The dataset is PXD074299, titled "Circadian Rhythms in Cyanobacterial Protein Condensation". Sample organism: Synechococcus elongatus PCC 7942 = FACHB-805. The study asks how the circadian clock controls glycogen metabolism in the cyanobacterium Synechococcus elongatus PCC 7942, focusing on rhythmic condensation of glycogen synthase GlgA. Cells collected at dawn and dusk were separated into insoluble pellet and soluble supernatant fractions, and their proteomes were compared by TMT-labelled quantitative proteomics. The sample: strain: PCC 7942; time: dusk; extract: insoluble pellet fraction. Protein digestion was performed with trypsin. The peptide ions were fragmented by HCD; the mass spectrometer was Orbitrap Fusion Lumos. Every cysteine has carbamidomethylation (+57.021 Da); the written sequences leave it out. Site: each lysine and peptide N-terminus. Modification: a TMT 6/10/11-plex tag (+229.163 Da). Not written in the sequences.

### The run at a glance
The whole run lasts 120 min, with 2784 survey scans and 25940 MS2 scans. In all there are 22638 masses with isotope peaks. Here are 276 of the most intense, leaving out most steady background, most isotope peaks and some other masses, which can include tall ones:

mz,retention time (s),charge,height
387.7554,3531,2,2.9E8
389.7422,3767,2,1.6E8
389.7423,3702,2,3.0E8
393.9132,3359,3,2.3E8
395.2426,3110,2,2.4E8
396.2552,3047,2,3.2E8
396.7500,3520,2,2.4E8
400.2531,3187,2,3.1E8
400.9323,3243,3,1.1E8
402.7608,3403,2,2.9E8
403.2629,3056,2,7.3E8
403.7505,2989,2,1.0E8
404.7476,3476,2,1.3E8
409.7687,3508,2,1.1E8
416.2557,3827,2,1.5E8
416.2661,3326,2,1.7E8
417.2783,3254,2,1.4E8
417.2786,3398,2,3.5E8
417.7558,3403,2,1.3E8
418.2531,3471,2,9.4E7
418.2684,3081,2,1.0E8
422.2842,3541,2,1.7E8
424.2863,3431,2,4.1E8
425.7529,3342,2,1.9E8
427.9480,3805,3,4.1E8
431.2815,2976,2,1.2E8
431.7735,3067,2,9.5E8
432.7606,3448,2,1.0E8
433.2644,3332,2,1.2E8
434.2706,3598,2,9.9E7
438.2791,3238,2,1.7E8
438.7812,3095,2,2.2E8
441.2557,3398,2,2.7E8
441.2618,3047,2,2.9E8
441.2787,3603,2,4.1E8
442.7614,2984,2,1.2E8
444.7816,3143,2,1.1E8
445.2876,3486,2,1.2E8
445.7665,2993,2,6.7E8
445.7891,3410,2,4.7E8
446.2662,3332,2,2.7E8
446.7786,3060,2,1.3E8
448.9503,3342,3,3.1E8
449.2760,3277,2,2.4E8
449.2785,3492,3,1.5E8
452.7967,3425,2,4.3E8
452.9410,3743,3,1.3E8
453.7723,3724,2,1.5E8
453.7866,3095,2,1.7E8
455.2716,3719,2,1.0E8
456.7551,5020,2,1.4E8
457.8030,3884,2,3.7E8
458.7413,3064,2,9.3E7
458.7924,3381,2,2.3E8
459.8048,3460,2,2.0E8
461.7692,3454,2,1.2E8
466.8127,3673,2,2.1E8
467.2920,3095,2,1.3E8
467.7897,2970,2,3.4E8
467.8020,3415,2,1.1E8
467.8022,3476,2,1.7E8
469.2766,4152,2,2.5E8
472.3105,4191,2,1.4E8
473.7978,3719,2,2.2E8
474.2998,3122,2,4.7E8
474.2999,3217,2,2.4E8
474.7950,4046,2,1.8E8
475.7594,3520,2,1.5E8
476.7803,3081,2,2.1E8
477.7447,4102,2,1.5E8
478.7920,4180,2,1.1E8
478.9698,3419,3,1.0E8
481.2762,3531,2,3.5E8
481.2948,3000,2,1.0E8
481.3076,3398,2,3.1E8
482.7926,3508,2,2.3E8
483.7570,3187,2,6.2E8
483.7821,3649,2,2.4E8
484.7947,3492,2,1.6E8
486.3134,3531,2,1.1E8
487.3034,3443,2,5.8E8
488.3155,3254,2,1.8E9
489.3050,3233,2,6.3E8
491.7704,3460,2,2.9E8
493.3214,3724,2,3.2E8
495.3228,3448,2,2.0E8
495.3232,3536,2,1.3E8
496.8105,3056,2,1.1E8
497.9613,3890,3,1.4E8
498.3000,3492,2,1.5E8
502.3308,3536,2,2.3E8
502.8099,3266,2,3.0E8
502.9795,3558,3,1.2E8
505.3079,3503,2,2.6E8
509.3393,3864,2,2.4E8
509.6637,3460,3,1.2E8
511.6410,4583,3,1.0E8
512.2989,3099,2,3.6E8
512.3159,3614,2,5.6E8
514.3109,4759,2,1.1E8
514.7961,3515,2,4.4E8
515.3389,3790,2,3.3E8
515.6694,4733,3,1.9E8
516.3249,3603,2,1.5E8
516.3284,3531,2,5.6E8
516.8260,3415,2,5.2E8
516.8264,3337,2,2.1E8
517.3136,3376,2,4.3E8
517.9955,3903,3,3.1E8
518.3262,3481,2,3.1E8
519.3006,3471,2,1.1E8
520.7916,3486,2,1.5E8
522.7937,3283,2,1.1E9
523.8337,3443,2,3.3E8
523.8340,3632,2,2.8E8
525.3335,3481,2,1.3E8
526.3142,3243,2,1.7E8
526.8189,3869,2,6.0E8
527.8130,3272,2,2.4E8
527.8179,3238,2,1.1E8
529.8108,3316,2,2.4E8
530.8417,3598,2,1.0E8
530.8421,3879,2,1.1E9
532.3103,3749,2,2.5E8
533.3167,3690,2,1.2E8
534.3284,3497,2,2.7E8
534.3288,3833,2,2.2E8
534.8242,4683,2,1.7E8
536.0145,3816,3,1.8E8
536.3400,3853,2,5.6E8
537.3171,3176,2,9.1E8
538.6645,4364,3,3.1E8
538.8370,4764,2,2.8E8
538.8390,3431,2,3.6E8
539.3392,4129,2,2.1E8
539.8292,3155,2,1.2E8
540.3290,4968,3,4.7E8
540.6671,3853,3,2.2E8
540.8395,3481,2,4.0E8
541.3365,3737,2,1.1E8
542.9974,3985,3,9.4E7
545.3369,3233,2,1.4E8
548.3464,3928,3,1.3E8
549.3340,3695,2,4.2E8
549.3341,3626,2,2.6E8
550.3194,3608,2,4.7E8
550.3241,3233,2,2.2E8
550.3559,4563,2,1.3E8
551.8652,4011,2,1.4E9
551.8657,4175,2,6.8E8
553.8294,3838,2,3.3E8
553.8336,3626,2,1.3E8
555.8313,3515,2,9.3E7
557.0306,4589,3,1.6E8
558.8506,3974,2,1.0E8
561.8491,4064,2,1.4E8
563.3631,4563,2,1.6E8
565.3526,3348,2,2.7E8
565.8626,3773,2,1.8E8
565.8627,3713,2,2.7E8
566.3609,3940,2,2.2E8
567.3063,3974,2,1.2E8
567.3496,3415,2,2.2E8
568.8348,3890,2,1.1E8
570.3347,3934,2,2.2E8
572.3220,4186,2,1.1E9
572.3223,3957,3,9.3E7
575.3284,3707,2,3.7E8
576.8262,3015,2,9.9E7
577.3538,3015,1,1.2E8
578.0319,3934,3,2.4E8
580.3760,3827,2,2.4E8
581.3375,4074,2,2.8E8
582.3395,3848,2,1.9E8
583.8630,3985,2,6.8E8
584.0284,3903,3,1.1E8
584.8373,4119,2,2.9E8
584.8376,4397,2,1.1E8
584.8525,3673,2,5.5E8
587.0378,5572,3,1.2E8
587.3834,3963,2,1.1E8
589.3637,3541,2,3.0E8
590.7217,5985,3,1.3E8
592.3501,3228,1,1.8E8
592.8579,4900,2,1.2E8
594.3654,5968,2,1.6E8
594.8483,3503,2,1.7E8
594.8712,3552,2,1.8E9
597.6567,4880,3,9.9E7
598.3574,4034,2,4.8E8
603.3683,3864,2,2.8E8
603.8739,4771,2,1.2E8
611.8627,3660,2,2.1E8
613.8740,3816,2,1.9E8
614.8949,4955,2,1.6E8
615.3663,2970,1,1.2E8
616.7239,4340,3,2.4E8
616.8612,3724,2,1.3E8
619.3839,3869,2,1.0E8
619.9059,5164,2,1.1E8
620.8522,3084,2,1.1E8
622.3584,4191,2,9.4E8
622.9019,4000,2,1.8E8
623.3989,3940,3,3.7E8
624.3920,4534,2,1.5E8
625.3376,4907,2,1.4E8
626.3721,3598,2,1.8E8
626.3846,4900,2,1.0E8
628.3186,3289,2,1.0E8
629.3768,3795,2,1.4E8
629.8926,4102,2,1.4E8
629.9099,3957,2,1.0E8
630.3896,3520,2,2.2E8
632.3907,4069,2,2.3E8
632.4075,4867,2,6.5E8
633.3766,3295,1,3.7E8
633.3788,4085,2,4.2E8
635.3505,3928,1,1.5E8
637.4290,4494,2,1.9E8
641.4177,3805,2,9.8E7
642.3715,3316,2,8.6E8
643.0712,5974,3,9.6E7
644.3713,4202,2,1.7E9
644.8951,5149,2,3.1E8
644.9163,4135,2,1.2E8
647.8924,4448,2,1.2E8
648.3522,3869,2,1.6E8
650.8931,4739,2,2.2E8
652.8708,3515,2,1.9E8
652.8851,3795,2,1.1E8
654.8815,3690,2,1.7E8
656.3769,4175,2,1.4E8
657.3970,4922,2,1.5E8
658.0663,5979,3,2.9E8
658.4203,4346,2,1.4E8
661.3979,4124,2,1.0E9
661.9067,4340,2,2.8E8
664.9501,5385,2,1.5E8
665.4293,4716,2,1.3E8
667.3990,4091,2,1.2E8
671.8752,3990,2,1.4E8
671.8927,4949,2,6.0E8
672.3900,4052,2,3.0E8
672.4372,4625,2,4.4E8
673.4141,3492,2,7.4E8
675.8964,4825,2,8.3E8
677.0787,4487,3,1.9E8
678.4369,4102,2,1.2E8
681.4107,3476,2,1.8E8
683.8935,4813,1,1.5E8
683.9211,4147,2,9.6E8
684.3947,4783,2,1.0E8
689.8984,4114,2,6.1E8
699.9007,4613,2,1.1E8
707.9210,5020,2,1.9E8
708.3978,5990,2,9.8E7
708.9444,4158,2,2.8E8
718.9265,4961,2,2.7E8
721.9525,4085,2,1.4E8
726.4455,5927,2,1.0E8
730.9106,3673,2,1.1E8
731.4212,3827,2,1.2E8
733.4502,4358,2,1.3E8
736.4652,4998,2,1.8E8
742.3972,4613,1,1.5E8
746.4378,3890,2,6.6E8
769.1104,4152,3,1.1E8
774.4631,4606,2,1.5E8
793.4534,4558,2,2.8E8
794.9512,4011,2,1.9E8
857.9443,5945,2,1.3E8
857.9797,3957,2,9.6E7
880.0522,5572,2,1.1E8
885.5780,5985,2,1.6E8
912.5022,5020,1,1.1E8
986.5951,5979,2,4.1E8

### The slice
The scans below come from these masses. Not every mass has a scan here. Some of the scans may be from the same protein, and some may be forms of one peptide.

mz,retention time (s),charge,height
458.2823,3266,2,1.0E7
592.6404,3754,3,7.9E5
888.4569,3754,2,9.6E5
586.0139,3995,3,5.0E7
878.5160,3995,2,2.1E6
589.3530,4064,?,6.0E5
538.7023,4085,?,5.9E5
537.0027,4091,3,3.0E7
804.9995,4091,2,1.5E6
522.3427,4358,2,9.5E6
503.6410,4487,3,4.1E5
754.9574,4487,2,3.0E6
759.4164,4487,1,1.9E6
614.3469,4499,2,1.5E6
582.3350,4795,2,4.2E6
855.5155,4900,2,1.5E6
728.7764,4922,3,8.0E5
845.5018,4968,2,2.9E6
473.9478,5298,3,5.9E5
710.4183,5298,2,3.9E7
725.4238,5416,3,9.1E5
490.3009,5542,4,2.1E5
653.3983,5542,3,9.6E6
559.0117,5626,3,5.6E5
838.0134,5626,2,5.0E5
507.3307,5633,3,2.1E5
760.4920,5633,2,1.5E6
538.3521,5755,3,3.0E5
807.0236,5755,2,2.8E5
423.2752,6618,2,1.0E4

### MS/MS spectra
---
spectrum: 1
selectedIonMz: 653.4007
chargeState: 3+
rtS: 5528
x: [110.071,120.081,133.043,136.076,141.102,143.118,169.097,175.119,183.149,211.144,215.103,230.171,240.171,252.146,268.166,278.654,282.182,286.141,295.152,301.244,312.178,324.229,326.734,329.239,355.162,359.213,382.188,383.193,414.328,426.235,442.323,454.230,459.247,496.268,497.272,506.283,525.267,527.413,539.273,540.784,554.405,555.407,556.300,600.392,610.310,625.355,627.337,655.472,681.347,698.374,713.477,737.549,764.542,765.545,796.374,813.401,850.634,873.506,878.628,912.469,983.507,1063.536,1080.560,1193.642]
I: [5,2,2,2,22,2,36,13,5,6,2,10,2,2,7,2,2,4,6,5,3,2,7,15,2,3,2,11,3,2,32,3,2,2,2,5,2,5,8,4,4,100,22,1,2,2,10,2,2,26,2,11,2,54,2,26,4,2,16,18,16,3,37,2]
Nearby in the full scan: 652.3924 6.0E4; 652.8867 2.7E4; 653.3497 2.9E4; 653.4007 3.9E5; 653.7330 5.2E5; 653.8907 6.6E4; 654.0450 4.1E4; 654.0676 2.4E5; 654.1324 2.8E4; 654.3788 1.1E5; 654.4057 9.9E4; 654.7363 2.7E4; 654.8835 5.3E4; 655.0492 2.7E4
Peak assignments: {"y1 +R": 175.119, "y2 +H": 312.178, "y3 +F": 459.247, "y4 +P": 556.300, "y4^2": 278.654, "y5 +A": 627.337, "y6 +A": 698.374, "y7 +D": 813.401, "y8 +V": 912.469, "y9 +A": 983.507, "y10 +P": 1080.560, "y10^2": 540.784, "y11 +L": 1193.642, "b1 +V": 329.239, "b2 +L": 442.323, "b3 +L": 555.407, "b5 +PL": 765.545, "b6 +L": 878.628, "y2-NH3": 295.152, "y4-NH3": 539.273, "y5-NH3": 610.310, "y6-NH3": 681.347, "y7-NH3": 796.374, "y10-NH3": 1063.536, "a1": 301.244, "a2": 414.328, "a3": 527.413, "a5": 737.549, "a6": 850.634, "PA-CO internal": 141.102, "PA internal": 169.097, "LP-CO internal": 183.149, "LP internal": 211.144, "VD internal": 215.103, "PAV internal": 268.166, "LPA internal": 282.182, "AVD internal": 286.141, "LLP internal": 324.229, "DAAP internal": 355.162, "PFH internal": 382.188, "PAVD internal": 383.193, "PAVDA internal": 454.230, "PAVDAA internal": 525.267, "immonium H": 110.071, "immonium F": 120.081, "whole tag": 230.171}
Sequence: VLLPLLPAVDAAPFHR
Chance of being right: 99%
Protein: DNA-binding domain-containing protein (Synpcc7942_0966, Q31PM3)

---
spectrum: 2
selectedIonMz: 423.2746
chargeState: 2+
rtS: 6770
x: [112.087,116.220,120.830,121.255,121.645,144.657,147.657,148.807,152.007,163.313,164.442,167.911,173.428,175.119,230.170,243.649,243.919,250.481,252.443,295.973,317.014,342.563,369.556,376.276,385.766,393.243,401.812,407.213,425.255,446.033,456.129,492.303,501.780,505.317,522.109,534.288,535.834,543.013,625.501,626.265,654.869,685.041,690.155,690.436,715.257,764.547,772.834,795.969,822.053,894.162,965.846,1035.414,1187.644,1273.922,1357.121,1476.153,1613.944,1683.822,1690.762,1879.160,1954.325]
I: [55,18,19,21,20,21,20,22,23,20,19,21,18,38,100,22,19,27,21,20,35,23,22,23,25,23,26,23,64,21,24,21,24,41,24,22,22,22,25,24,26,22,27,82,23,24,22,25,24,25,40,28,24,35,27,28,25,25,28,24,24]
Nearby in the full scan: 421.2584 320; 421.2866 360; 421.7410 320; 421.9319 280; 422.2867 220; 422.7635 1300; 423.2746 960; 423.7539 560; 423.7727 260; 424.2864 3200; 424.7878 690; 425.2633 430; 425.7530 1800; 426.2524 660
Peak assignments: no assignments
Sequence: none found

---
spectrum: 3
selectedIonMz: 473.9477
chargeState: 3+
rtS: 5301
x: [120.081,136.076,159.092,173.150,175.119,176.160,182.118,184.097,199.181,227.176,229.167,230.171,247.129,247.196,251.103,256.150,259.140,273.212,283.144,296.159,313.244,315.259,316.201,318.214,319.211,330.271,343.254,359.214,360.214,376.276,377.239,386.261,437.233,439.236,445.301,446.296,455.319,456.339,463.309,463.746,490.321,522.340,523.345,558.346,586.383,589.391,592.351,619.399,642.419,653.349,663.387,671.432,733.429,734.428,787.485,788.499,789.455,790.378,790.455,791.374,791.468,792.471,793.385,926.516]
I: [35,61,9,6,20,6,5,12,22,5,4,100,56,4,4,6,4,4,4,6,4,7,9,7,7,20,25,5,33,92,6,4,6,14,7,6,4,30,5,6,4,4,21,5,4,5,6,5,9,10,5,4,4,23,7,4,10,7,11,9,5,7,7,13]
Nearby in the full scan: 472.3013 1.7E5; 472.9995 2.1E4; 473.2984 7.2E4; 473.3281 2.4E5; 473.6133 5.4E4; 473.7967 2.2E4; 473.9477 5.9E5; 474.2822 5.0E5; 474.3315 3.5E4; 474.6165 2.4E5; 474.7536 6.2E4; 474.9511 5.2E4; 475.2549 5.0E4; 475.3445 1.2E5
Peak assignments: {"y1 +K": 376.276, "y2 +F": 523.345, "b1 +L": 343.254, "b2 +L": 456.339, "b3 +Y": 619.399, "b4 +D": 734.428, "a1": 315.259, "immonium F": 120.081, "immonium Y": 136.076, "whole tag": 230.171}
Sequence: LLYDYFK
Chance of being right: 99%
Protein: glutamate synthase (ferredoxin) (Synpcc7942_0890, Q31PU9)

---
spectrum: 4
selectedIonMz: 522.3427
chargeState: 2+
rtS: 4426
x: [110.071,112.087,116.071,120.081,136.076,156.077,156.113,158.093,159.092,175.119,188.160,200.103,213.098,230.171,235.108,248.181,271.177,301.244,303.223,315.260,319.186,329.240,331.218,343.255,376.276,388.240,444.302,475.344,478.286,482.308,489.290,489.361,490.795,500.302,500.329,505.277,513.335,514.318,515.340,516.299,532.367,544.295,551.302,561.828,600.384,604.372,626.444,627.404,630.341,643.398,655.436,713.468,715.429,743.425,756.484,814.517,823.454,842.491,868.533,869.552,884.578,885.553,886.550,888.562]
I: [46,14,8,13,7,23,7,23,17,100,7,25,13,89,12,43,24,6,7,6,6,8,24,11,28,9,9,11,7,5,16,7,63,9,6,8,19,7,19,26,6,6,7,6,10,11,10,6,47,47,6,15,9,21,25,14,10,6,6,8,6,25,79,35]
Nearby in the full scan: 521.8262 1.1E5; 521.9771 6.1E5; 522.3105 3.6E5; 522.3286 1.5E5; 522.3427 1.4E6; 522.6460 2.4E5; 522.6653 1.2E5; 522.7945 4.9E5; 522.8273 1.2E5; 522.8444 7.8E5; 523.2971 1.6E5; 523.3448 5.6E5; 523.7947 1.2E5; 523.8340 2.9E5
Peak assignments: {"y1 +R": 175.119, "y5": 600.384, "y6 +L": 713.468, "b1 +T": 331.218, "b2 +L": 444.302, "b3 +A": 515.340, "b4 +Q": 643.398, "b5 +L": 756.484, "y1-NH3": 158.093, "y2-NH3": 271.177, "a1": 303.223, "precursor-H2O^2": 513.335, "immonium R-NH3": 112.087, "whole tag": 230.171}
Sequence: TLAQLIR
Chance of being right: 50%
Close rivals: TLAQLLR [50%]
The sequence fits with Ile and with Leu.
Protein: Acetyl-coenzyme A carboxylase carboxyl transferase subunit beta (accD, Q54776) (or a close relative)

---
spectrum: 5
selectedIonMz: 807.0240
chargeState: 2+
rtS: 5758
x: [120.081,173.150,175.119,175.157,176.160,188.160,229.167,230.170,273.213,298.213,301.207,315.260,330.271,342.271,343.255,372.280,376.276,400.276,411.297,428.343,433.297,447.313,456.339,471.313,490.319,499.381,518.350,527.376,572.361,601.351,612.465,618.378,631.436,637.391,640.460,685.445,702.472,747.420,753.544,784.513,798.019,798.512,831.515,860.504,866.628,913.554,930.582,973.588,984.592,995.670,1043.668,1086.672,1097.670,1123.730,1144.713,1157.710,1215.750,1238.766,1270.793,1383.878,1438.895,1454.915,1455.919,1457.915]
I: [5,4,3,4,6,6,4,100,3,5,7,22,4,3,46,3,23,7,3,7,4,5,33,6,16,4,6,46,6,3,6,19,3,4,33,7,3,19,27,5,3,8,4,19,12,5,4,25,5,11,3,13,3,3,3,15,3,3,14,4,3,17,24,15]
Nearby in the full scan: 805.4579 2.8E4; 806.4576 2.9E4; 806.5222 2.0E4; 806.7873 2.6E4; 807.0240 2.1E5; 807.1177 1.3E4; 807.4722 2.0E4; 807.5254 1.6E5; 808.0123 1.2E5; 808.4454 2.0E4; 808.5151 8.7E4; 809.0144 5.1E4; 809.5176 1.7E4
Peak assignments: {"y1 +K": 376.276, "y2 +N": 490.319, "y3 +Q": 618.378, "y4 +E": 747.420, "y5 +L": 860.504, "y6 +L": 973.588, "y7 +I": 1086.672, "y8 +A": 1157.710, "y9 +L": 1270.793, "b1 +L": 343.255, "b2 +L": 456.339, "b3 +A": 527.376, "b4 +I": 640.460, "b5 +L": 753.544, "b6 +L": 866.628, "b7 +E": 995.670, "b8 +Q": 1123.730, "y3-NH3": 601.351, "a1": 315.260, "a2": 428.343, "a3": 499.381, "a4": 612.465, "precursor-H2O^2": 798.019, "precursor-NH3^2": 798.512, "LAI internal": 298.213, "LAIL internal": 411.297, "whole tag": 230.170}
Sequence: LLAILLEQNK
Chance of being right: 99%
Protein: Na+/H+ antiporter (nha, Q8L1E4)

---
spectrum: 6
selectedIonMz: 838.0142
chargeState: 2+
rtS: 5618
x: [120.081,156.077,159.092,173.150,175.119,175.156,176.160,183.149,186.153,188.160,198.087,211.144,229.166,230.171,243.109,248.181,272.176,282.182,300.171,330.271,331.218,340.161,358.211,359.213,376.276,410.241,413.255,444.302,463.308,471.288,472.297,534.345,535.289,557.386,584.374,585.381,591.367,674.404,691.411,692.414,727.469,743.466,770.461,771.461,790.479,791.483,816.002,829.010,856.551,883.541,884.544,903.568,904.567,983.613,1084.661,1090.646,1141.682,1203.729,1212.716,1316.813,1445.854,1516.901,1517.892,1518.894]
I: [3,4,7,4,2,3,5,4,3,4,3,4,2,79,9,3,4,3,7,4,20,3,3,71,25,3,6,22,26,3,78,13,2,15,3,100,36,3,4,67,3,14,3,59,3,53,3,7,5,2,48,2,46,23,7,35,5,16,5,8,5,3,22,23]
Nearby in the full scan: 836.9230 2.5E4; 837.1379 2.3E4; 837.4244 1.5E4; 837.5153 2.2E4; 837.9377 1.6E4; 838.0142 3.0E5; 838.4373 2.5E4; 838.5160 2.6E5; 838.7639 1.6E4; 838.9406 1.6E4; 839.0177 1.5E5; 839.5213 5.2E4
Peak assignments: {"y1 +K": 376.276, "y2 +S": 463.308, "y3 +A": 534.345, "y4 +G": 591.367, "y5 +T": 692.414, "y6 +V": 791.483, "y7 +L": 904.567, "y8 +W": 1090.646, "y9 +L": 1203.729, "y10 +L": 1316.813, "b1 +E": 359.213, "b2 +L": 472.297, "b3 +L": 585.381, "b4 +W": 771.461, "b5 +L": 884.544, "b6 +V": 983.613, "b7 +T": 1084.661, "b8 +G": 1141.682, "b9 +A": 1212.716, "y5-H2O": 674.404, "a1": 331.218, "a2": 444.302, "a3": 557.386, "a4": 743.466, "a5": 856.551, "precursor-H2O^2": 829.010, "LW-CO internal": 272.176, "LW internal": 300.171, "LLW internal": 413.255, "immonium W": 159.092, "whole tag": 230.171}
Sequence: ELLWLVTGASK
Chance of being right: 99%
Protein: Glucosamine-6-phosphate isomerase 2 (Synpcc7942_1103, Q31P86)

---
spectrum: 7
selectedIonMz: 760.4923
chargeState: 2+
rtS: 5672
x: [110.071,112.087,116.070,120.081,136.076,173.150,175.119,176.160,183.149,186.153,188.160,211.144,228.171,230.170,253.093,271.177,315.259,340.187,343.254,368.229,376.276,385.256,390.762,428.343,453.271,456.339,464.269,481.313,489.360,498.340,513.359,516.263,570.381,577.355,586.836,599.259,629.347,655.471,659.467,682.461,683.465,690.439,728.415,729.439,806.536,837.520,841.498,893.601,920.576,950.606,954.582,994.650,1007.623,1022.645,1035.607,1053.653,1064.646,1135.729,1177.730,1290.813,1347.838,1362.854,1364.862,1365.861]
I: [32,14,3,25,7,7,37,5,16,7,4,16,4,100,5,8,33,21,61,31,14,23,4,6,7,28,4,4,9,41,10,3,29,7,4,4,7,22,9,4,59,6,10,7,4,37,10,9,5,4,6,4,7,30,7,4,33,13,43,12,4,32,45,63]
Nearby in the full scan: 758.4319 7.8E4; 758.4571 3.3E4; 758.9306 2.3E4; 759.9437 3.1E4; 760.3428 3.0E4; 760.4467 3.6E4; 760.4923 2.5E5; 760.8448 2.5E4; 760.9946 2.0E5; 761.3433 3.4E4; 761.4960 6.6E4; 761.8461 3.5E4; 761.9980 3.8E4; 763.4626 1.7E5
Peak assignments: {"y1 +R": 175.119, "y3 +PL": 385.256, "y4 +I": 498.340, "y7 +PLE": 837.520, "y8 +I": 950.606, "y9 +G": 1007.623, "y10 +G": 1064.646, "y11 +L": 1177.730, "b1 +L": 343.254, "b2 +L": 456.339, "b3 +G": 513.359, "b4 +G": 570.381, "b5 +I": 683.465, "b7 +PL": 893.601, "b8 +E": 1022.645, "b9 +I": 1135.729, "y2-NH3": 271.177, "y3-NH3": 368.229, "y4-NH3": 481.313, "a1": 315.259, "a2": 428.343, "a5": 655.471, "a8": 994.650, "IP-CO internal": 183.149, "IP internal": 211.144, "PLE internal": 340.187, "IPLE internal": 453.271, "immonium R-NH3": 112.087, "whole tag": 230.170}
Sequence: LLGGIPLEIPLR
Chance of being right: 99%
Protein: Iron-sulfur cluster carrier protein (Synpcc7942_1105, Q31P84)

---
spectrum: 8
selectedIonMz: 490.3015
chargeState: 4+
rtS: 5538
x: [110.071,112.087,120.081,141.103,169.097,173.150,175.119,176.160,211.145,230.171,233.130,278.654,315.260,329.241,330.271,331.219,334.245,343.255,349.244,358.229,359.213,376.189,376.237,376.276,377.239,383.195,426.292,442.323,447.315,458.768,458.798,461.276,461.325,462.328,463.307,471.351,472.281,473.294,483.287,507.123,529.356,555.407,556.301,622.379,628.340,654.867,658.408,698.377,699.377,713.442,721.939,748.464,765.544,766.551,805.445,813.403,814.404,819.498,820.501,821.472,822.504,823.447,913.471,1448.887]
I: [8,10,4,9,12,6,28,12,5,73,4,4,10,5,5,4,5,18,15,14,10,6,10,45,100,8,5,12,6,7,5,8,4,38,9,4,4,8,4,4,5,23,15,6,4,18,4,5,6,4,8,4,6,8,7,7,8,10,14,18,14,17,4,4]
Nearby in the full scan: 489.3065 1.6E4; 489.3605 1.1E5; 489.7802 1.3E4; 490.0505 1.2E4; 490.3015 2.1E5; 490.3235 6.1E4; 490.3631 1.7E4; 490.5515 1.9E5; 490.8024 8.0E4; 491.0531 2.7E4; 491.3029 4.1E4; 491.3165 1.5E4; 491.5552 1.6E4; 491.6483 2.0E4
The same neutral mass as scan 1, at another charge and at about the same time. The peaks in common include that scan's b2, b3, b5, y1, y4, y4^2, y6 and y7.
Peak assignments: {"y1 +R": 175.119, "y4 +PFH": 556.301, "y4^2": 278.654, "y6 +AA": 698.377, "y7 +D": 813.403, "b1 +V": 329.241, "b2 +L": 442.323, "b3 +L": 555.407, "b5 +PL": 765.544, "immonium H": 110.071, "immonium R-NH3": 112.087, "immonium F": 120.081, "whole tag": 230.171}
Sequence: VLLPLLPAVDAAPFHR
Chance of being right: 99%
Protein: DNA-binding domain-containing protein (Synpcc7942_0966, Q31PM3)

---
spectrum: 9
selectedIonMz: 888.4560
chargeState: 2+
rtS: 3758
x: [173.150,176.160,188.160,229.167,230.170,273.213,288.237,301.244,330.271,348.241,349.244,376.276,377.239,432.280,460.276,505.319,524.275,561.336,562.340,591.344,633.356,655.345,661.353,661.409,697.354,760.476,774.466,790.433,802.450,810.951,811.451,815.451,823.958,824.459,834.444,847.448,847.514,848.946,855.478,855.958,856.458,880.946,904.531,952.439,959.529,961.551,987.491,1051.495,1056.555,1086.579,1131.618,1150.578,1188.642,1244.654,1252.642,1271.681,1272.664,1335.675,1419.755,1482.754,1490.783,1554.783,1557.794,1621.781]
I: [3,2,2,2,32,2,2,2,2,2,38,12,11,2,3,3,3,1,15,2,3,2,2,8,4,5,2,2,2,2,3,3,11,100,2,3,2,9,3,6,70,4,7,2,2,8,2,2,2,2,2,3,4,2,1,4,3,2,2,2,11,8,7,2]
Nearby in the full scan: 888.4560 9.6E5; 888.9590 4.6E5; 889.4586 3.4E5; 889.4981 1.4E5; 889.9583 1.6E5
Peak assignments: {"y1 +K": 376.276, "y2 +E": 505.319, "y3 +G": 562.340, "y4 +V": 661.409, "y5 +V": 760.476, "y6 +S": 847.514, "y7 +G": 904.531, "y11": 1252.642, "b1 +F": 377.239, "b2 +M(ox)": 524.275, "y10-CH4SO": 1131.618, "y11-CH4SO": 1188.642, "y12-CH4SO": 1335.675, "b2-CH4SO": 460.276, "b5-CH4SO": 661.353, "b8-CH4SO": 952.439, "b9-CH4SO": 1051.495, "b10-CH4SO": 1150.578, "a1": 349.244, "precursor-CH4SO^2": 856.458, "whole tag": 230.170}
Sequence: FM(ox)GGSM(ox)GSVVGEK
Chance of being right: 99%
Protein: Acetyl-coenzyme A carboxylase carboxyl transferase subunit beta (accD, Q54776)

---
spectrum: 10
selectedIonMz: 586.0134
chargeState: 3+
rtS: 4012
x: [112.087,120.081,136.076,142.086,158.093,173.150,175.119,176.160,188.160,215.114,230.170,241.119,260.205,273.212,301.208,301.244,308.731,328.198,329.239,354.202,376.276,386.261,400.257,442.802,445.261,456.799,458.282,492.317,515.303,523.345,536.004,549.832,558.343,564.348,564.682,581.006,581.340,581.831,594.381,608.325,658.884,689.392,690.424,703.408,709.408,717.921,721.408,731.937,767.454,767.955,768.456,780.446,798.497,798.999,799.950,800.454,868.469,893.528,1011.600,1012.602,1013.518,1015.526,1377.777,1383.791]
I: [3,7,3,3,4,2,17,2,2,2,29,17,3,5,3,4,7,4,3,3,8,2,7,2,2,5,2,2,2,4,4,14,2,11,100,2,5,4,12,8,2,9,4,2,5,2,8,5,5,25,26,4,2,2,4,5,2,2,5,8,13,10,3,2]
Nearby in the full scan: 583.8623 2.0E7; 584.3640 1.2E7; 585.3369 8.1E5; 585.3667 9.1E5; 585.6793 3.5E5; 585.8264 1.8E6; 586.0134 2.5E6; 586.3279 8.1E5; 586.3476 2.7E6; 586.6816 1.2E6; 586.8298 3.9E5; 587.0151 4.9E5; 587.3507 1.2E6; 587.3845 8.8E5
Peak assignments: {"y1 +K": 376.276, "y2 +F": 523.345, "y3 +A": 594.381, "y4 +D": 709.408, "y5 +A": 780.446, "y6 +L": 893.528, "y8^2 +KE": 690.424, "b6^2": 581.831, "precursor-CH4SO^3": 564.682, "immonium F": 120.081, "whole tag": 230.170}
Sequence: M(ox)KELADAFK
Chance of being right: 90%
Protein: Nucleoid-associated protein Synpcc7942_0464 (Synpcc7942_0464, Q8GMT0)

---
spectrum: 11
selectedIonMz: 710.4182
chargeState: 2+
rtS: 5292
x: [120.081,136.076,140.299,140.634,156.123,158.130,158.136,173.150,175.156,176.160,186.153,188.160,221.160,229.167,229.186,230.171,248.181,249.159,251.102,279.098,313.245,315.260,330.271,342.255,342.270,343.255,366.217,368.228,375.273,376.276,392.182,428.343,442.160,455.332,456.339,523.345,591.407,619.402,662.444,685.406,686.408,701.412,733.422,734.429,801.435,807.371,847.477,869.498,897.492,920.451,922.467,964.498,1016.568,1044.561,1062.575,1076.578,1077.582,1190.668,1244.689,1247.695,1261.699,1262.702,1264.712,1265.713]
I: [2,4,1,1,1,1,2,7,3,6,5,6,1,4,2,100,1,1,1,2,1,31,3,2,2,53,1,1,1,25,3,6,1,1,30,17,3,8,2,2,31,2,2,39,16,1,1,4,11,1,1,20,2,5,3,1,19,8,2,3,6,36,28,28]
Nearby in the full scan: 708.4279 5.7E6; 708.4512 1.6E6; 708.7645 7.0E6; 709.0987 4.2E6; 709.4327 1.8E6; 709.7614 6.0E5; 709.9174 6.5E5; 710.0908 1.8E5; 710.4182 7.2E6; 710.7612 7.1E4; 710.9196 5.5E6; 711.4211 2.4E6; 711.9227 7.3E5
Same neutral mass as scan 3, at another charge and at about the same time. The peaks in common include that scan's b1, b2, b3, b4, y1 and y2.
Peak assignments: {"y1 +K": 376.276, "y2 +F": 523.345, "y3 +Y": 686.408, "y4 +D": 801.435, "y5 +Y": 964.498, "y6 +L": 1077.582, "b1 +L": 343.255, "b2 +L": 456.339, "b3 +Y": 619.402, "b4 +D": 734.429, "b5 +Y": 897.492, "b6 +F": 1044.561, "a1": 315.260, "a2": 428.343, "a3": 591.407, "a5": 869.498, "a6": 1016.568, "precursor-H2O^2": 701.412, "YD-CO internal": 251.102, "YD internal": 279.098, "LYD internal": 392.182, "YDY internal": 442.160, "immonium F": 120.081, "immonium Y": 136.076, "whole tag": 230.171}
Sequence: LLYDYFK
Chance of being right: 99%
Protein: glutamate synthase (ferredoxin) (Synpcc7942_0890, Q31PU9)

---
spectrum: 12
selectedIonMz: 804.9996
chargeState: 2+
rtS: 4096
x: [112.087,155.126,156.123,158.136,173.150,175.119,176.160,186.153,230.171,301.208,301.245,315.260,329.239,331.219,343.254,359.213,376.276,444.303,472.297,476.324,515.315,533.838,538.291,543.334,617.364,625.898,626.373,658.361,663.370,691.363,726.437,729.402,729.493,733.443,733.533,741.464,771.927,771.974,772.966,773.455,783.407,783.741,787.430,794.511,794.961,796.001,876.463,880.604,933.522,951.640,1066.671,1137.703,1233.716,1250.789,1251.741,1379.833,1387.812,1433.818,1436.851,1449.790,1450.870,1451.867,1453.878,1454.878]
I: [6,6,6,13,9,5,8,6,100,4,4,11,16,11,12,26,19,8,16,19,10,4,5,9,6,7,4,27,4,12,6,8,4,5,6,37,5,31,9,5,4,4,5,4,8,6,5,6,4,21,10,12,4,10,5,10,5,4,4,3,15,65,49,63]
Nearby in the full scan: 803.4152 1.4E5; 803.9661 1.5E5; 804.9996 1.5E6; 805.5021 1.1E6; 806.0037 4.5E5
Peak assignments: {"y1 +K": 376.276, "y2 +K": 733.533, "y3 +F": 880.604, "y4 +A": 951.640, "y4^2": 476.324, "y5 +D": 1066.671, "y5^2": 533.838, "y6 +A": 1137.703, "y7 +L": 1250.789, "y7^2": 625.898, "b1 +E": 359.213, "b2 +L": 472.297, "b3 +A": 543.334, "b4 +D": 658.361, "b5 +A": 729.402, "b6 +F": 876.463, "b7 +K": 1233.716, "b7^2": 617.364, "a1": 331.219, "a2": 444.303, "precursor-H2O^2": 796.001, "whole tag": 230.171}
Sequence: ELADAFKK
Chance of being right: 99%
Protein: Nucleoid-associated protein Synpcc7942_0464 (Synpcc7942_0464, Q8GMT0)

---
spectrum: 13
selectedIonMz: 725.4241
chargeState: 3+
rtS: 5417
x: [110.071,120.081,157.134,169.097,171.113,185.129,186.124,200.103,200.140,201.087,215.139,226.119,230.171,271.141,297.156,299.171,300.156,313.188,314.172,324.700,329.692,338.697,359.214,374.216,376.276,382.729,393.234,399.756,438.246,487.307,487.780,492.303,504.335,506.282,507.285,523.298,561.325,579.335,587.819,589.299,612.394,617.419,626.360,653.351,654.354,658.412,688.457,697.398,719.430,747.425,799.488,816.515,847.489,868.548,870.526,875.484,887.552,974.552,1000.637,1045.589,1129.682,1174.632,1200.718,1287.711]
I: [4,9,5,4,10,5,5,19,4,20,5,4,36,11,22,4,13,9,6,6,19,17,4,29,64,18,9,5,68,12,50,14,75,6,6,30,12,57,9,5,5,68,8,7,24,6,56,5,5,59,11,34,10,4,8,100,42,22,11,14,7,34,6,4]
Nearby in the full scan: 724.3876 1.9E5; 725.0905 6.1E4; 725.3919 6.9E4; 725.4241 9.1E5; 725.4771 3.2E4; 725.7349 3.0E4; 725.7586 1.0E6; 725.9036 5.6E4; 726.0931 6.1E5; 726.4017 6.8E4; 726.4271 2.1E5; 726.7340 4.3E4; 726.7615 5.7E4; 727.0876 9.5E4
Peak assignments: {"y1 +K": 376.276, "y2 +Q": 504.335, "y3 +L": 617.419, "y4 +A": 688.457, "y5 +Q": 816.515, "y6 +A": 887.552, "y7 +I": 1000.637, "y8 +E": 1129.682, "y9 +A": 1200.718, "b1 +Y": 393.234, "b2 +V": 492.303, "b3 +S": 579.335, "b5 +PA": 747.425, "b6 +Q": 875.484, "b7 +V": 974.552, "b8 +A": 1045.589, "b9 +E": 1174.632, "b10 +I": 1287.711, "y2-NH3": 487.307, "y5-NH3": 799.488, "y6-NH3": 870.526, "b3-H2O": 561.325, "a5": 719.430, "a6": 847.489, "IA-CO internal": 157.134, "PA internal": 169.097, "VA internal": 171.113, "IA internal": 185.129, "AQ internal": 200.103, "AE internal": 201.087, "AQA internal": 271.141, "PAQ internal": 297.156, "AQV internal": 299.171, "VAE internal": 300.156, "IAQ internal": 313.188, "AEI internal": 314.172, "whole tag": 230.171}
Sequence: YVSPAQVAEIAQALQK
Chance of being right: 99%
Protein: N-(5'-phosphoribosyl)anthranilate isomerase (trpF, Q31R79)

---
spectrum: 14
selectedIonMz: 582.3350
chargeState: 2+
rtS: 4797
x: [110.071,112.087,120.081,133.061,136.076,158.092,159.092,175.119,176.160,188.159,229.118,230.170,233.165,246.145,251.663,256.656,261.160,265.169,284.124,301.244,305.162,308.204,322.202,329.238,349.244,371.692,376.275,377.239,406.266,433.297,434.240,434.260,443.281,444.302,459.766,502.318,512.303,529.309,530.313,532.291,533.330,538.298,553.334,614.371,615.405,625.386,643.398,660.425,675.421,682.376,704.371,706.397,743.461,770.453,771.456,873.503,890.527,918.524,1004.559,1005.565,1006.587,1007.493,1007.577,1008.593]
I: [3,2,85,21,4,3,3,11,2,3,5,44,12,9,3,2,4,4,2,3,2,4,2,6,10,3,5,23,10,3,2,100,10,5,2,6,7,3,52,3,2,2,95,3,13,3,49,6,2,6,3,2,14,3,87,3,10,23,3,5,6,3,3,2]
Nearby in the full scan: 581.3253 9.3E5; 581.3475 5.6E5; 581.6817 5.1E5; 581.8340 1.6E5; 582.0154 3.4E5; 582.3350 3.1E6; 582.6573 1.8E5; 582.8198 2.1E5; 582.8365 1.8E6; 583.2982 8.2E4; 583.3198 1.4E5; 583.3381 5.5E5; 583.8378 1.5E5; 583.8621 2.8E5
Peak assignments: {"y1 +N": 133.061, "y2 +L": 246.145, "b1 +V": 329.238, "b2 +N": 443.281, "b3 +S": 530.313, "b4 +L": 643.398, "b5 +Q": 771.456, "b6 +F": 918.524, "y2-NH3": 229.118, "b3-H2O": 512.303, "b4-H2O": 625.386, "a1": 301.244, "a3": 502.318, "a4": 615.405, "a5": 743.461, "a6": 890.527, "FL-CO internal": 233.165, "FL internal": 261.160, "immonium F": 120.081, "whole tag": 230.170}
Sequence: VNSLQFLN
Chance of being right: 99%
Protein: SpoVT-AbrB domain-containing protein (Synpcc7942_2255, Q31KY4)

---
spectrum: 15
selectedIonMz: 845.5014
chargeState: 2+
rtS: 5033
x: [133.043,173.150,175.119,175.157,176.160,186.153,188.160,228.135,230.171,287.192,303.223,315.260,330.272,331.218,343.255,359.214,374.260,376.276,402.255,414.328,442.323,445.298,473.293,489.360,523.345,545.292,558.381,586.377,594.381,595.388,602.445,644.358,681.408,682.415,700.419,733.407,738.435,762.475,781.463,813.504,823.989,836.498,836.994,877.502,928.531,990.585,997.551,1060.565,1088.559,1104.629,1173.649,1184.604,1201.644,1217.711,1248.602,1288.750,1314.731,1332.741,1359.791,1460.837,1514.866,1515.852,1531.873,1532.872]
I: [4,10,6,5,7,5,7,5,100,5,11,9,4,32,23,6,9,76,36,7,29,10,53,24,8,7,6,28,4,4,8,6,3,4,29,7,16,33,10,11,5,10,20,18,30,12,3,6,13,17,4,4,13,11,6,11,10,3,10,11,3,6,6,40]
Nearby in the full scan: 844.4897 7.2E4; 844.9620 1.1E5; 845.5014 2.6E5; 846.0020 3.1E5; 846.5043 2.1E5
Peak assignments: {"y1 +K": 376.276, "y2 +I": 489.360, "y3 +L": 602.445, "y4 +C": 762.475, "y5 +D": 877.502, "y6 +L": 990.585, "y7 +N": 1104.629, "y8 +L": 1217.711, "y9 +A": 1288.750, "y10 +A": 1359.791, "b1 +T": 331.218, "b2 +A": 402.255, "b3 +A": 473.293, "b4 +L": 586.377, "b5 +N": 700.419, "b6 +L": 813.504, "b7 +D": 928.531, "b8 +C": 1088.559, "b9 +L": 1201.644, "b10 +I": 1314.731, "b5-H2O": 682.415, "a1": 303.223, "a2": 374.260, "a3": 445.298, "a4": 558.381, "a8": 1060.565, "a9": 1173.649, "precursor-H2O^2": 836.498, "precursor-NH3^2": 836.994, "LN internal": 228.135, "immonium C(cam)": 133.043, "whole tag": 230.171}
Sequence: TAALNLDCLIK
Chance of being right: 99%
Protein: glutamate synthase (ferredoxin) (Synpcc7942_0890, Q31PU9)

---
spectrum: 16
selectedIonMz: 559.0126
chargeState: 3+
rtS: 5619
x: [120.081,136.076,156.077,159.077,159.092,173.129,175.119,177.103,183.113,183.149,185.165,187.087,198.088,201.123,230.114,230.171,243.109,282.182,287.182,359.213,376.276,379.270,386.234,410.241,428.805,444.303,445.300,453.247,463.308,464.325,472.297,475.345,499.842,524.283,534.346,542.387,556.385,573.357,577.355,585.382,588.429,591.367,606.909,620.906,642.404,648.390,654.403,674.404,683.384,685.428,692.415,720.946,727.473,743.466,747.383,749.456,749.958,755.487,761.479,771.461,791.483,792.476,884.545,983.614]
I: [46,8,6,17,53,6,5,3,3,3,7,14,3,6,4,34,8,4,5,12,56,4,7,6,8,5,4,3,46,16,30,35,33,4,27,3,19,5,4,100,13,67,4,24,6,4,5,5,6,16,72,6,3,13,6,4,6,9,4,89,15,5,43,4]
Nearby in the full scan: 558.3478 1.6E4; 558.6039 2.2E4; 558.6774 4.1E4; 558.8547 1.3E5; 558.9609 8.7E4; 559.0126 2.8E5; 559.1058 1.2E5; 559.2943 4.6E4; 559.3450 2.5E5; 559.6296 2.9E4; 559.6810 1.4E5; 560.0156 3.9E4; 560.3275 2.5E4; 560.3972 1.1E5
Same neutral mass as scan 6, at another charge and at about the same time. Shared peaks include scan 6's b5, b6, y1, y2, y3, y4, y5 and y6.
Peak assignments: {"y1 +K": 376.276, "y2 +S": 463.308, "y3 +A": 534.346, "y4 +G": 591.367, "y5 +T": 692.415, "y6 +V": 791.483, "b1 +E": 359.213, "b2 +L": 472.297, "b3 +L": 585.382, "b4 +W": 771.461, "b5 +L": 884.545, "b6 +V": 983.614, "y2-H2O": 445.300, "y4-H2O": 573.357, "y4-H2O^2": 287.182, "y5-H2O": 674.404, "a2": 444.303, "a4": 743.466, "TG internal": 159.077, "VT-CO internal": 173.129, "VT-H2O internal": 183.113, "VT internal": 201.123, "TGA internal": 230.114, "immonium W": 159.092, "whole tag": 230.171, "y6 isotope": 792.476}
Sequence: ELLWLVTGASK
Chance of being right: 99%
Protein: Glucosamine-6-phosphate isomerase 2 (Synpcc7942_1103, Q31P86)

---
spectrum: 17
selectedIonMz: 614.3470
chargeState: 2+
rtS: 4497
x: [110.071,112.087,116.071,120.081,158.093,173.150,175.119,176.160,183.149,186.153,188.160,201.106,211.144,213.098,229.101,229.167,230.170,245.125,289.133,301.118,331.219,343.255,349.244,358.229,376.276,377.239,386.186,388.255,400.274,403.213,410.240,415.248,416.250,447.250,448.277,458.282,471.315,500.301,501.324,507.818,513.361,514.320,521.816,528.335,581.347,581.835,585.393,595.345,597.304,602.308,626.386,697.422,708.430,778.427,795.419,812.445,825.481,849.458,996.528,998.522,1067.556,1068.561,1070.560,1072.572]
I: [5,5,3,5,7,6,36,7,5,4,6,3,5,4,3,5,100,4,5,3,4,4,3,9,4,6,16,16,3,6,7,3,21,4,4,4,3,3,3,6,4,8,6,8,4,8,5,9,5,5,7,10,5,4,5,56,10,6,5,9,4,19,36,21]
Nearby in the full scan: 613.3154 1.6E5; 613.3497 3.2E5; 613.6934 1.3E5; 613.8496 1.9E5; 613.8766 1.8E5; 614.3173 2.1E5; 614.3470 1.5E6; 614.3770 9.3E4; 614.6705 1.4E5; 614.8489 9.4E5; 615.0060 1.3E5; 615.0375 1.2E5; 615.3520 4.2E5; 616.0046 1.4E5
Peak assignments: {"y1 +R": 175.119, "y3 +PM": 403.213, "y5 +AQ": 602.308, "y7 +PL": 812.445, "b1 +W": 416.250, "b3 +PL": 626.386, "b4 +A": 697.422, "b5 +Q": 825.481, "y1-NH3": 158.093, "y2-NH3": 289.133, "y3-NH3": 386.186, "y7-NH3": 795.419, "a1": 388.255, "PLAQ internal": 410.240, "immonium R-NH3": 112.087, "whole tag": 230.170}
Sequence: WPLAQPMR
Chance of being right: 99%
Protein: glutamate synthase (ferredoxin) (Synpcc7942_0890, Q31PU9)

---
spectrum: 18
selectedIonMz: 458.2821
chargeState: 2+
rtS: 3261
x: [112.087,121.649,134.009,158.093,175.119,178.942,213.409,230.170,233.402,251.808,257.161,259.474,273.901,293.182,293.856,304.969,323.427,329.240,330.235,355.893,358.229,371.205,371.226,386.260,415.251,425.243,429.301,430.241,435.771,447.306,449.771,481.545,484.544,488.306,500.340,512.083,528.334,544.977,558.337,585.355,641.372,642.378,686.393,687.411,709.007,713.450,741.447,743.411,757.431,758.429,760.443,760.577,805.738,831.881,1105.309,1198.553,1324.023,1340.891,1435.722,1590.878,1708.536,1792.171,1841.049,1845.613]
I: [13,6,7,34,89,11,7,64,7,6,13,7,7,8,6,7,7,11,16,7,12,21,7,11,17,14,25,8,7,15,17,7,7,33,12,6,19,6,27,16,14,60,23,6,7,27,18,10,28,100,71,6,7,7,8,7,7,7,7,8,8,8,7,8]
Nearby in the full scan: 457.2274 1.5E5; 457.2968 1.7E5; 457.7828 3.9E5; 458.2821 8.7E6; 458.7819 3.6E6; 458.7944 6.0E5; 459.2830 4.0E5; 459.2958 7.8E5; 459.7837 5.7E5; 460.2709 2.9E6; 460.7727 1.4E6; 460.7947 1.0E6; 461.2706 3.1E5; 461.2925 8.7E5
Peak assignments: {"y1 +R": 175.119, "y6": 558.337, "b1 +Q": 358.229, "b2 +G": 415.251, "b3 +I": 528.334, "b4 +G": 585.355, "b5 +G": 642.378, "b6 +V": 741.447, "y1-NH3": 158.093, "y2-NH3": 257.161, "y4-NH3": 371.205, "a1": 330.235, "a3": 500.340, "a6": 713.450, "precursor-NH3^2": 449.771, "immonium R-NH3": 112.087, "whole tag": 230.170}
Sequence: QGIGGVR
Chance of being right: 99%
Protein: Iron-sulfur cluster carrier protein (Synpcc7942_1105, Q31P84)

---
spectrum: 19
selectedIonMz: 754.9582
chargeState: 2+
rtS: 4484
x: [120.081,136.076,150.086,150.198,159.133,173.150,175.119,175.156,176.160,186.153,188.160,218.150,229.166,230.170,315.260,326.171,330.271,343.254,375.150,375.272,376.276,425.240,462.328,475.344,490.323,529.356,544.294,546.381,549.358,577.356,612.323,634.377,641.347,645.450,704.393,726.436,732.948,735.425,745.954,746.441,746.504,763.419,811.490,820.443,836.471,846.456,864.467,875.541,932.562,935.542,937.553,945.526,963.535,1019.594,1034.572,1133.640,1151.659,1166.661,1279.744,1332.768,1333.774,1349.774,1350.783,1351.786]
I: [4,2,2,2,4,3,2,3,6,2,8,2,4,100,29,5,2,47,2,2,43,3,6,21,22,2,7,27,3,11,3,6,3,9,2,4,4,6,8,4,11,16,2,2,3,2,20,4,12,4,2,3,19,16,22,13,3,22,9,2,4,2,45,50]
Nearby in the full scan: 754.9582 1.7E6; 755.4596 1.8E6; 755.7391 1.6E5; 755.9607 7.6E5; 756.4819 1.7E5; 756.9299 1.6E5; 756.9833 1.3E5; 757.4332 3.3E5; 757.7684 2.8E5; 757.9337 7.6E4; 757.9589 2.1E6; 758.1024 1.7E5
Peak assignments: {"y1 +K": 376.276, "y2 +V": 475.344, "y3 +A": 546.381, "y4 +V": 645.450, "y5 +T": 746.504, "y6 +E": 875.541, "y7 +G": 932.562, "y8 +S": 1019.594, "y9 +F": 1166.661, "b1 +L": 343.254, "b2 +F": 490.323, "b3 +S": 577.356, "b4 +G": 634.377, "b5 +E": 763.419, "b6 +T": 864.467, "b7 +V": 963.535, "b8 +A": 1034.572, "b9 +V": 1133.640, "y3-NH3": 529.356, "b6-H2O": 846.456, "b7-H2O": 945.526, "a1": 315.260, "a2": 462.328, "a3": 549.358, "a5": 735.425, "a6": 836.471, "a7": 935.542, "precursor-H2O^2": 745.954, "precursor-NH3^2": 746.441, "SGET internal": 375.150, "immonium F": 120.081, "whole tag": 230.170}
Sequence: LFSGETVAVK
Chance of being right: 99%
Protein: ABC1 atypical kinase-like domain-containing protein (Synpcc7942_0708, Q31QC9)

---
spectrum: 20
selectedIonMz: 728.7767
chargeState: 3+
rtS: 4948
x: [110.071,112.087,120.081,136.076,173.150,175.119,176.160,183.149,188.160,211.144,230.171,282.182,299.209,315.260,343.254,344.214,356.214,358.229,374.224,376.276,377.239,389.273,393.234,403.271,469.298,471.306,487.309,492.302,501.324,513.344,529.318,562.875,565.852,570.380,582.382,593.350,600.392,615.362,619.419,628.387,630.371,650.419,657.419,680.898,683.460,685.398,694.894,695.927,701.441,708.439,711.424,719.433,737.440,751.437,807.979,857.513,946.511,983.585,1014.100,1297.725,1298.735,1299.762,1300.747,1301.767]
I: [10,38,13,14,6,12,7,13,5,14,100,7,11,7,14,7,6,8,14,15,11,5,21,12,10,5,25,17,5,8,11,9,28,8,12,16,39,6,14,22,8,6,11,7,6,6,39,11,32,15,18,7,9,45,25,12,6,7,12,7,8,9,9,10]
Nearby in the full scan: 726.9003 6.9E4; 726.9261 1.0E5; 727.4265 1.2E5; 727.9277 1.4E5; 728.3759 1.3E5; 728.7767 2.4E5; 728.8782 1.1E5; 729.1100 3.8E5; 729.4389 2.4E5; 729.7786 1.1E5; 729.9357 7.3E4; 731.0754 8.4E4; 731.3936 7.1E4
Peak assignments: no assignments
Sequence: unidentified

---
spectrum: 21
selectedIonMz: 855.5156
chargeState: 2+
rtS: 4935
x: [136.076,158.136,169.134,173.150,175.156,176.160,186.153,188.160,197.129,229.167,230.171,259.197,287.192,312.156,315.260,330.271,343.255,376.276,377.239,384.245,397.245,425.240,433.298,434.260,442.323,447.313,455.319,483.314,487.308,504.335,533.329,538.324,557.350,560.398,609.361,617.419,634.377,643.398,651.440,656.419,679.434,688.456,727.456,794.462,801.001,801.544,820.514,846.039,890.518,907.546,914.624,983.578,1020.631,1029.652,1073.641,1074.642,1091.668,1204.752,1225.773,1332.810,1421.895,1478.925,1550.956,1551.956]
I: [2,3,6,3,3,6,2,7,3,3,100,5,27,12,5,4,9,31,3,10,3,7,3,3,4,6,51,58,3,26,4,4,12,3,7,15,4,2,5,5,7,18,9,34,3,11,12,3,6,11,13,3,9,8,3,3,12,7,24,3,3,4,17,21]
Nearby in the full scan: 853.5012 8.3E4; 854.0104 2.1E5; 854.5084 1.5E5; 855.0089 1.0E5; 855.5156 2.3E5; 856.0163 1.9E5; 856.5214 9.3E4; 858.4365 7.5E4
Peak assignments: {"y1 +K": 376.276, "y2 +A": 447.313, "y3 +I": 560.398, "y5 +PY": 820.514, "y6 +Y": 983.578, "b1 +I": 343.255, "b2 +V": 442.323, "b3 +D": 557.350, "b4 +V": 656.419, "b5 +A": 727.456, "b6 +Y": 890.518, "a1": 315.260, "immonium Y": 136.076, "whole tag": 230.171}
Sequence: IVDVAYPYIAK
Chance of being right: 90%
Protein: ABC1 atypical kinase-like domain-containing protein (Synpcc7942_0708, Q31QC9)

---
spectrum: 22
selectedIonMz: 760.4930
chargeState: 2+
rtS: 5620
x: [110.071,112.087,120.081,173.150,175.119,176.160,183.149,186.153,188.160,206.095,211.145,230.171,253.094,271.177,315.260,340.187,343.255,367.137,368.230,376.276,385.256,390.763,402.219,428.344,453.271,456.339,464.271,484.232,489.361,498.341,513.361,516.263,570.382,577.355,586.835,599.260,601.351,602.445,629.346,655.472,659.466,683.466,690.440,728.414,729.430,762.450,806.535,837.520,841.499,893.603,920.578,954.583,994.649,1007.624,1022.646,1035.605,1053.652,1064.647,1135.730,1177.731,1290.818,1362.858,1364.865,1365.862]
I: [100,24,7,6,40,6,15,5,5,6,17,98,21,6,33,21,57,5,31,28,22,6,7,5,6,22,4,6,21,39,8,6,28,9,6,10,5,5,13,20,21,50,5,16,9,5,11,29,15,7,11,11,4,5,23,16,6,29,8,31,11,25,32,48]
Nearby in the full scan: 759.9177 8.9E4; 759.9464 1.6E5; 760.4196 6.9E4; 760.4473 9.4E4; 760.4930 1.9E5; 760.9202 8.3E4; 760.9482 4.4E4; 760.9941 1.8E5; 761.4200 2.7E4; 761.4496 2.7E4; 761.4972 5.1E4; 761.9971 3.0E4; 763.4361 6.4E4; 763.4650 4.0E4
Same precursor as scan 7. The peaks in common include scan 7's b9, y1, y3, y4, y7, y9, y10 and y11.
Peak assignments: {"y1 +R": 175.119, "y3 +PL": 385.256, "y4 +I": 498.341, "y7 +PLE": 837.520, "y9 +GI": 1007.624, "y10 +G": 1064.647, "y11 +L": 1177.731, "b1 +L": 343.255, "b2 +L": 456.339, "b3 +G": 513.361, "b4 +G": 570.382, "b5 +I": 683.466, "b7 +PL": 893.603, "b8 +E": 1022.646, "b9 +I": 1135.730, "y2-NH3": 271.177, "y3-NH3": 368.230, "a1": 315.260, "a2": 428.344, "a5": 655.472, "a8": 994.649, "PLE internal": 340.187, "IPLE internal": 453.271, "immonium R-NH3": 112.087, "whole tag": 230.171}
Sequence: LLGGIPLEIPLR
Chance of being right: 99%
Protein: Iron-sulfur cluster carrier protein (Synpcc7942_1105, Q31P84)

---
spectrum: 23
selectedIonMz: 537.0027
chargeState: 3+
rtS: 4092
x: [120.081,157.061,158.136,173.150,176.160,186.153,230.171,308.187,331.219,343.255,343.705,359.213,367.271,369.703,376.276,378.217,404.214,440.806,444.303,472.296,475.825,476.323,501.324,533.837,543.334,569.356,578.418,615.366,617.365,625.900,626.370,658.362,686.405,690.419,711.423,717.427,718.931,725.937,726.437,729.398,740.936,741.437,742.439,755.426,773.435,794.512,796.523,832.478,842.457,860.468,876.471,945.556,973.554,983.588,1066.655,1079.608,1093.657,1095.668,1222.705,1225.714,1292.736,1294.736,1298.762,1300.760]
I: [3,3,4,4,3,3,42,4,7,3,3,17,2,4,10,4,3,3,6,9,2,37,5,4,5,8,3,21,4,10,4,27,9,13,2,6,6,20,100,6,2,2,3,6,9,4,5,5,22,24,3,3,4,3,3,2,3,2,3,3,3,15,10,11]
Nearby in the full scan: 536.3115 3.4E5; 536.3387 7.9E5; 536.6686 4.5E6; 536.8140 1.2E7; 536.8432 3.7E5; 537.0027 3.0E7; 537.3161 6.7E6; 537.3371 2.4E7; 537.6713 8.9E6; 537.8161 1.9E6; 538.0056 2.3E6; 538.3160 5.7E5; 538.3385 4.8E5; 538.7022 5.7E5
Same neutral mass as scan 12, in a different charge state and at about the same time. Recurring here: that scan's b4, b5, b6, b7^2, y1, y4^2, y5^2 and y7^2.
Peak assignments: {"y1 +K": 376.276, "y2^2 +K": 367.271, "y3^2 +F": 440.806, "y4^2 +A": 476.323, "y5^2 +D": 533.837, "y6^2 +A": 569.356, "y7^2 +L": 625.900, "b1 +E": 359.213, "b2 +L": 472.296, "b3 +A": 543.334, "b4 +D": 658.362, "b5 +A": 729.398, "b6 +F": 876.471, "b7^2 +K": 617.365, "a1": 331.219, "a2": 444.303, "immonium F": 120.081, "whole tag": 230.171}
Sequence: ELADAFKK
Chance of being right: 99%
Protein: Nucleoid-associated protein Synpcc7942_0464 (Synpcc7942_0464, Q8GMT0)

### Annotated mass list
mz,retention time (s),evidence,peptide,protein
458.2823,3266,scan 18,QGIGGVR,Iron-sulfur cluster carrier protein (Q31P84)
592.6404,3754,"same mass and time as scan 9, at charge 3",FM(ox)GGSM(ox)GSVVGEK,accD
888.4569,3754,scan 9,FM(ox)GGSM(ox)GSVVGEK,accD
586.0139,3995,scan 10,M(ox)KELADAFK,Synpcc7942_0464
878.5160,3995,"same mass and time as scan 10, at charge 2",M(ox)KELADAFK,Synpcc7942_0464
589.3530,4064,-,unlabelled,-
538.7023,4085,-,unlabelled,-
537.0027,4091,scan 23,ELADAFKK,Synpcc7942_0464
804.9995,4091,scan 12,ELADAFKK,Synpcc7942_0464
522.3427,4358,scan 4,TLAQLIR (I or L uncertain),accD (or a close relative)
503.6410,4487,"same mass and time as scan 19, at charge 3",LFSGETVAVK,ABC1 atypical kinase-like domain-containing protein (Q31QC9)
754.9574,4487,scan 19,LFSGETVAVK,ABC1 atypical kinase-like domain-containing protein (Q31QC9)
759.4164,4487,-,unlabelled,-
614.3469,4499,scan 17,WPLAQPMR,glutamate synthase (ferredoxin) (Q31PU9)
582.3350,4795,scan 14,VNSLQFLN,SpoVT-AbrB domain-containing protein (Q31KY4)
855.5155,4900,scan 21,IVDVAYPYIAK,ABC1 atypical kinase-like domain-containing protein (Q31QC9)
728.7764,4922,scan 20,unlabelled,-
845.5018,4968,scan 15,TAALNLDCLIK,glutamate synthase (ferredoxin) (Q31PU9)
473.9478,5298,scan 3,LLYDYFK,glutamate synthase (ferredoxin) (Q31PU9)
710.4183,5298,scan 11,LLYDYFK,glutamate synthase (ferredoxin) (Q31PU9)
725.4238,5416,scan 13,YVSPAQVAEIAQALQK,trpF
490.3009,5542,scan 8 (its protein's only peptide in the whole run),VLLPLLPAVDAAPFHR,DNA-binding domain-containing protein (Q31PM3) (rests on one peptide)
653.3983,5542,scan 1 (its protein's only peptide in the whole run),VLLPLLPAVDAAPFHR,DNA-binding domain-containing protein (Q31PM3) (rests on one peptide)
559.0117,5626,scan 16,ELLWLVTGASK,Glucosamine-6-phosphate isomerase 2 (Q31P86)
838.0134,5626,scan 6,ELLWLVTGASK,Glucosamine-6-phosphate isomerase 2 (Q31P86)
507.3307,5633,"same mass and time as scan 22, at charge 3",LLGGIPLEIPLR,Iron-sulfur cluster carrier protein (Q31P84)
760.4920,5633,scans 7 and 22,LLGGIPLEIPLR,Iron-sulfur cluster carrier protein (Q31P84)
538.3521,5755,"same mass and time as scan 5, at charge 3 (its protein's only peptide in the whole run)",LLAILLEQNK,nha (rests on one peptide)
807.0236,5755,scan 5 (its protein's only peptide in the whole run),LLAILLEQNK,nha (rests on one peptide)
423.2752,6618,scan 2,unlabelled,-

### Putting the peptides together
- Scans 3, 11, 15 and 17: 3 peptides of glutamate synthase (ferredoxin) (Synpcc7942_0890, Q31PU9). These scans cover residues 245-252, 517-523 and 1233-1243 of its 1536 residues.
- Scans 4 and 9: 2 peptides of Acetyl-coenzyme A carboxylase carboxyl transferase subunit beta (accD, Q54776). These scans cover residues 135-147 and 275-281 of its 305 residues. 1 of the peptides could also come from a close relative.
- Scans 7, 18 and 22: 2 peptides of Iron-sulfur cluster carrier protein (Synpcc7942_1105, Q31P84). These scans cover residues 92-98 and 304-315 of its 361 residues.
- Scans 10, 12 and 23: 2 peptides of Nucleoid-associated protein Synpcc7942_0464 (Synpcc7942_0464, Q8GMT0). These scans cover residues 13-22 of its 113 residues.
- Scans 19 and 21: 2 peptides of ABC1 atypical kinase-like domain-containing protein (Synpcc7942_0708, Q31QC9). These scans cover residues 162-171 and 446-456 of its 583 residues.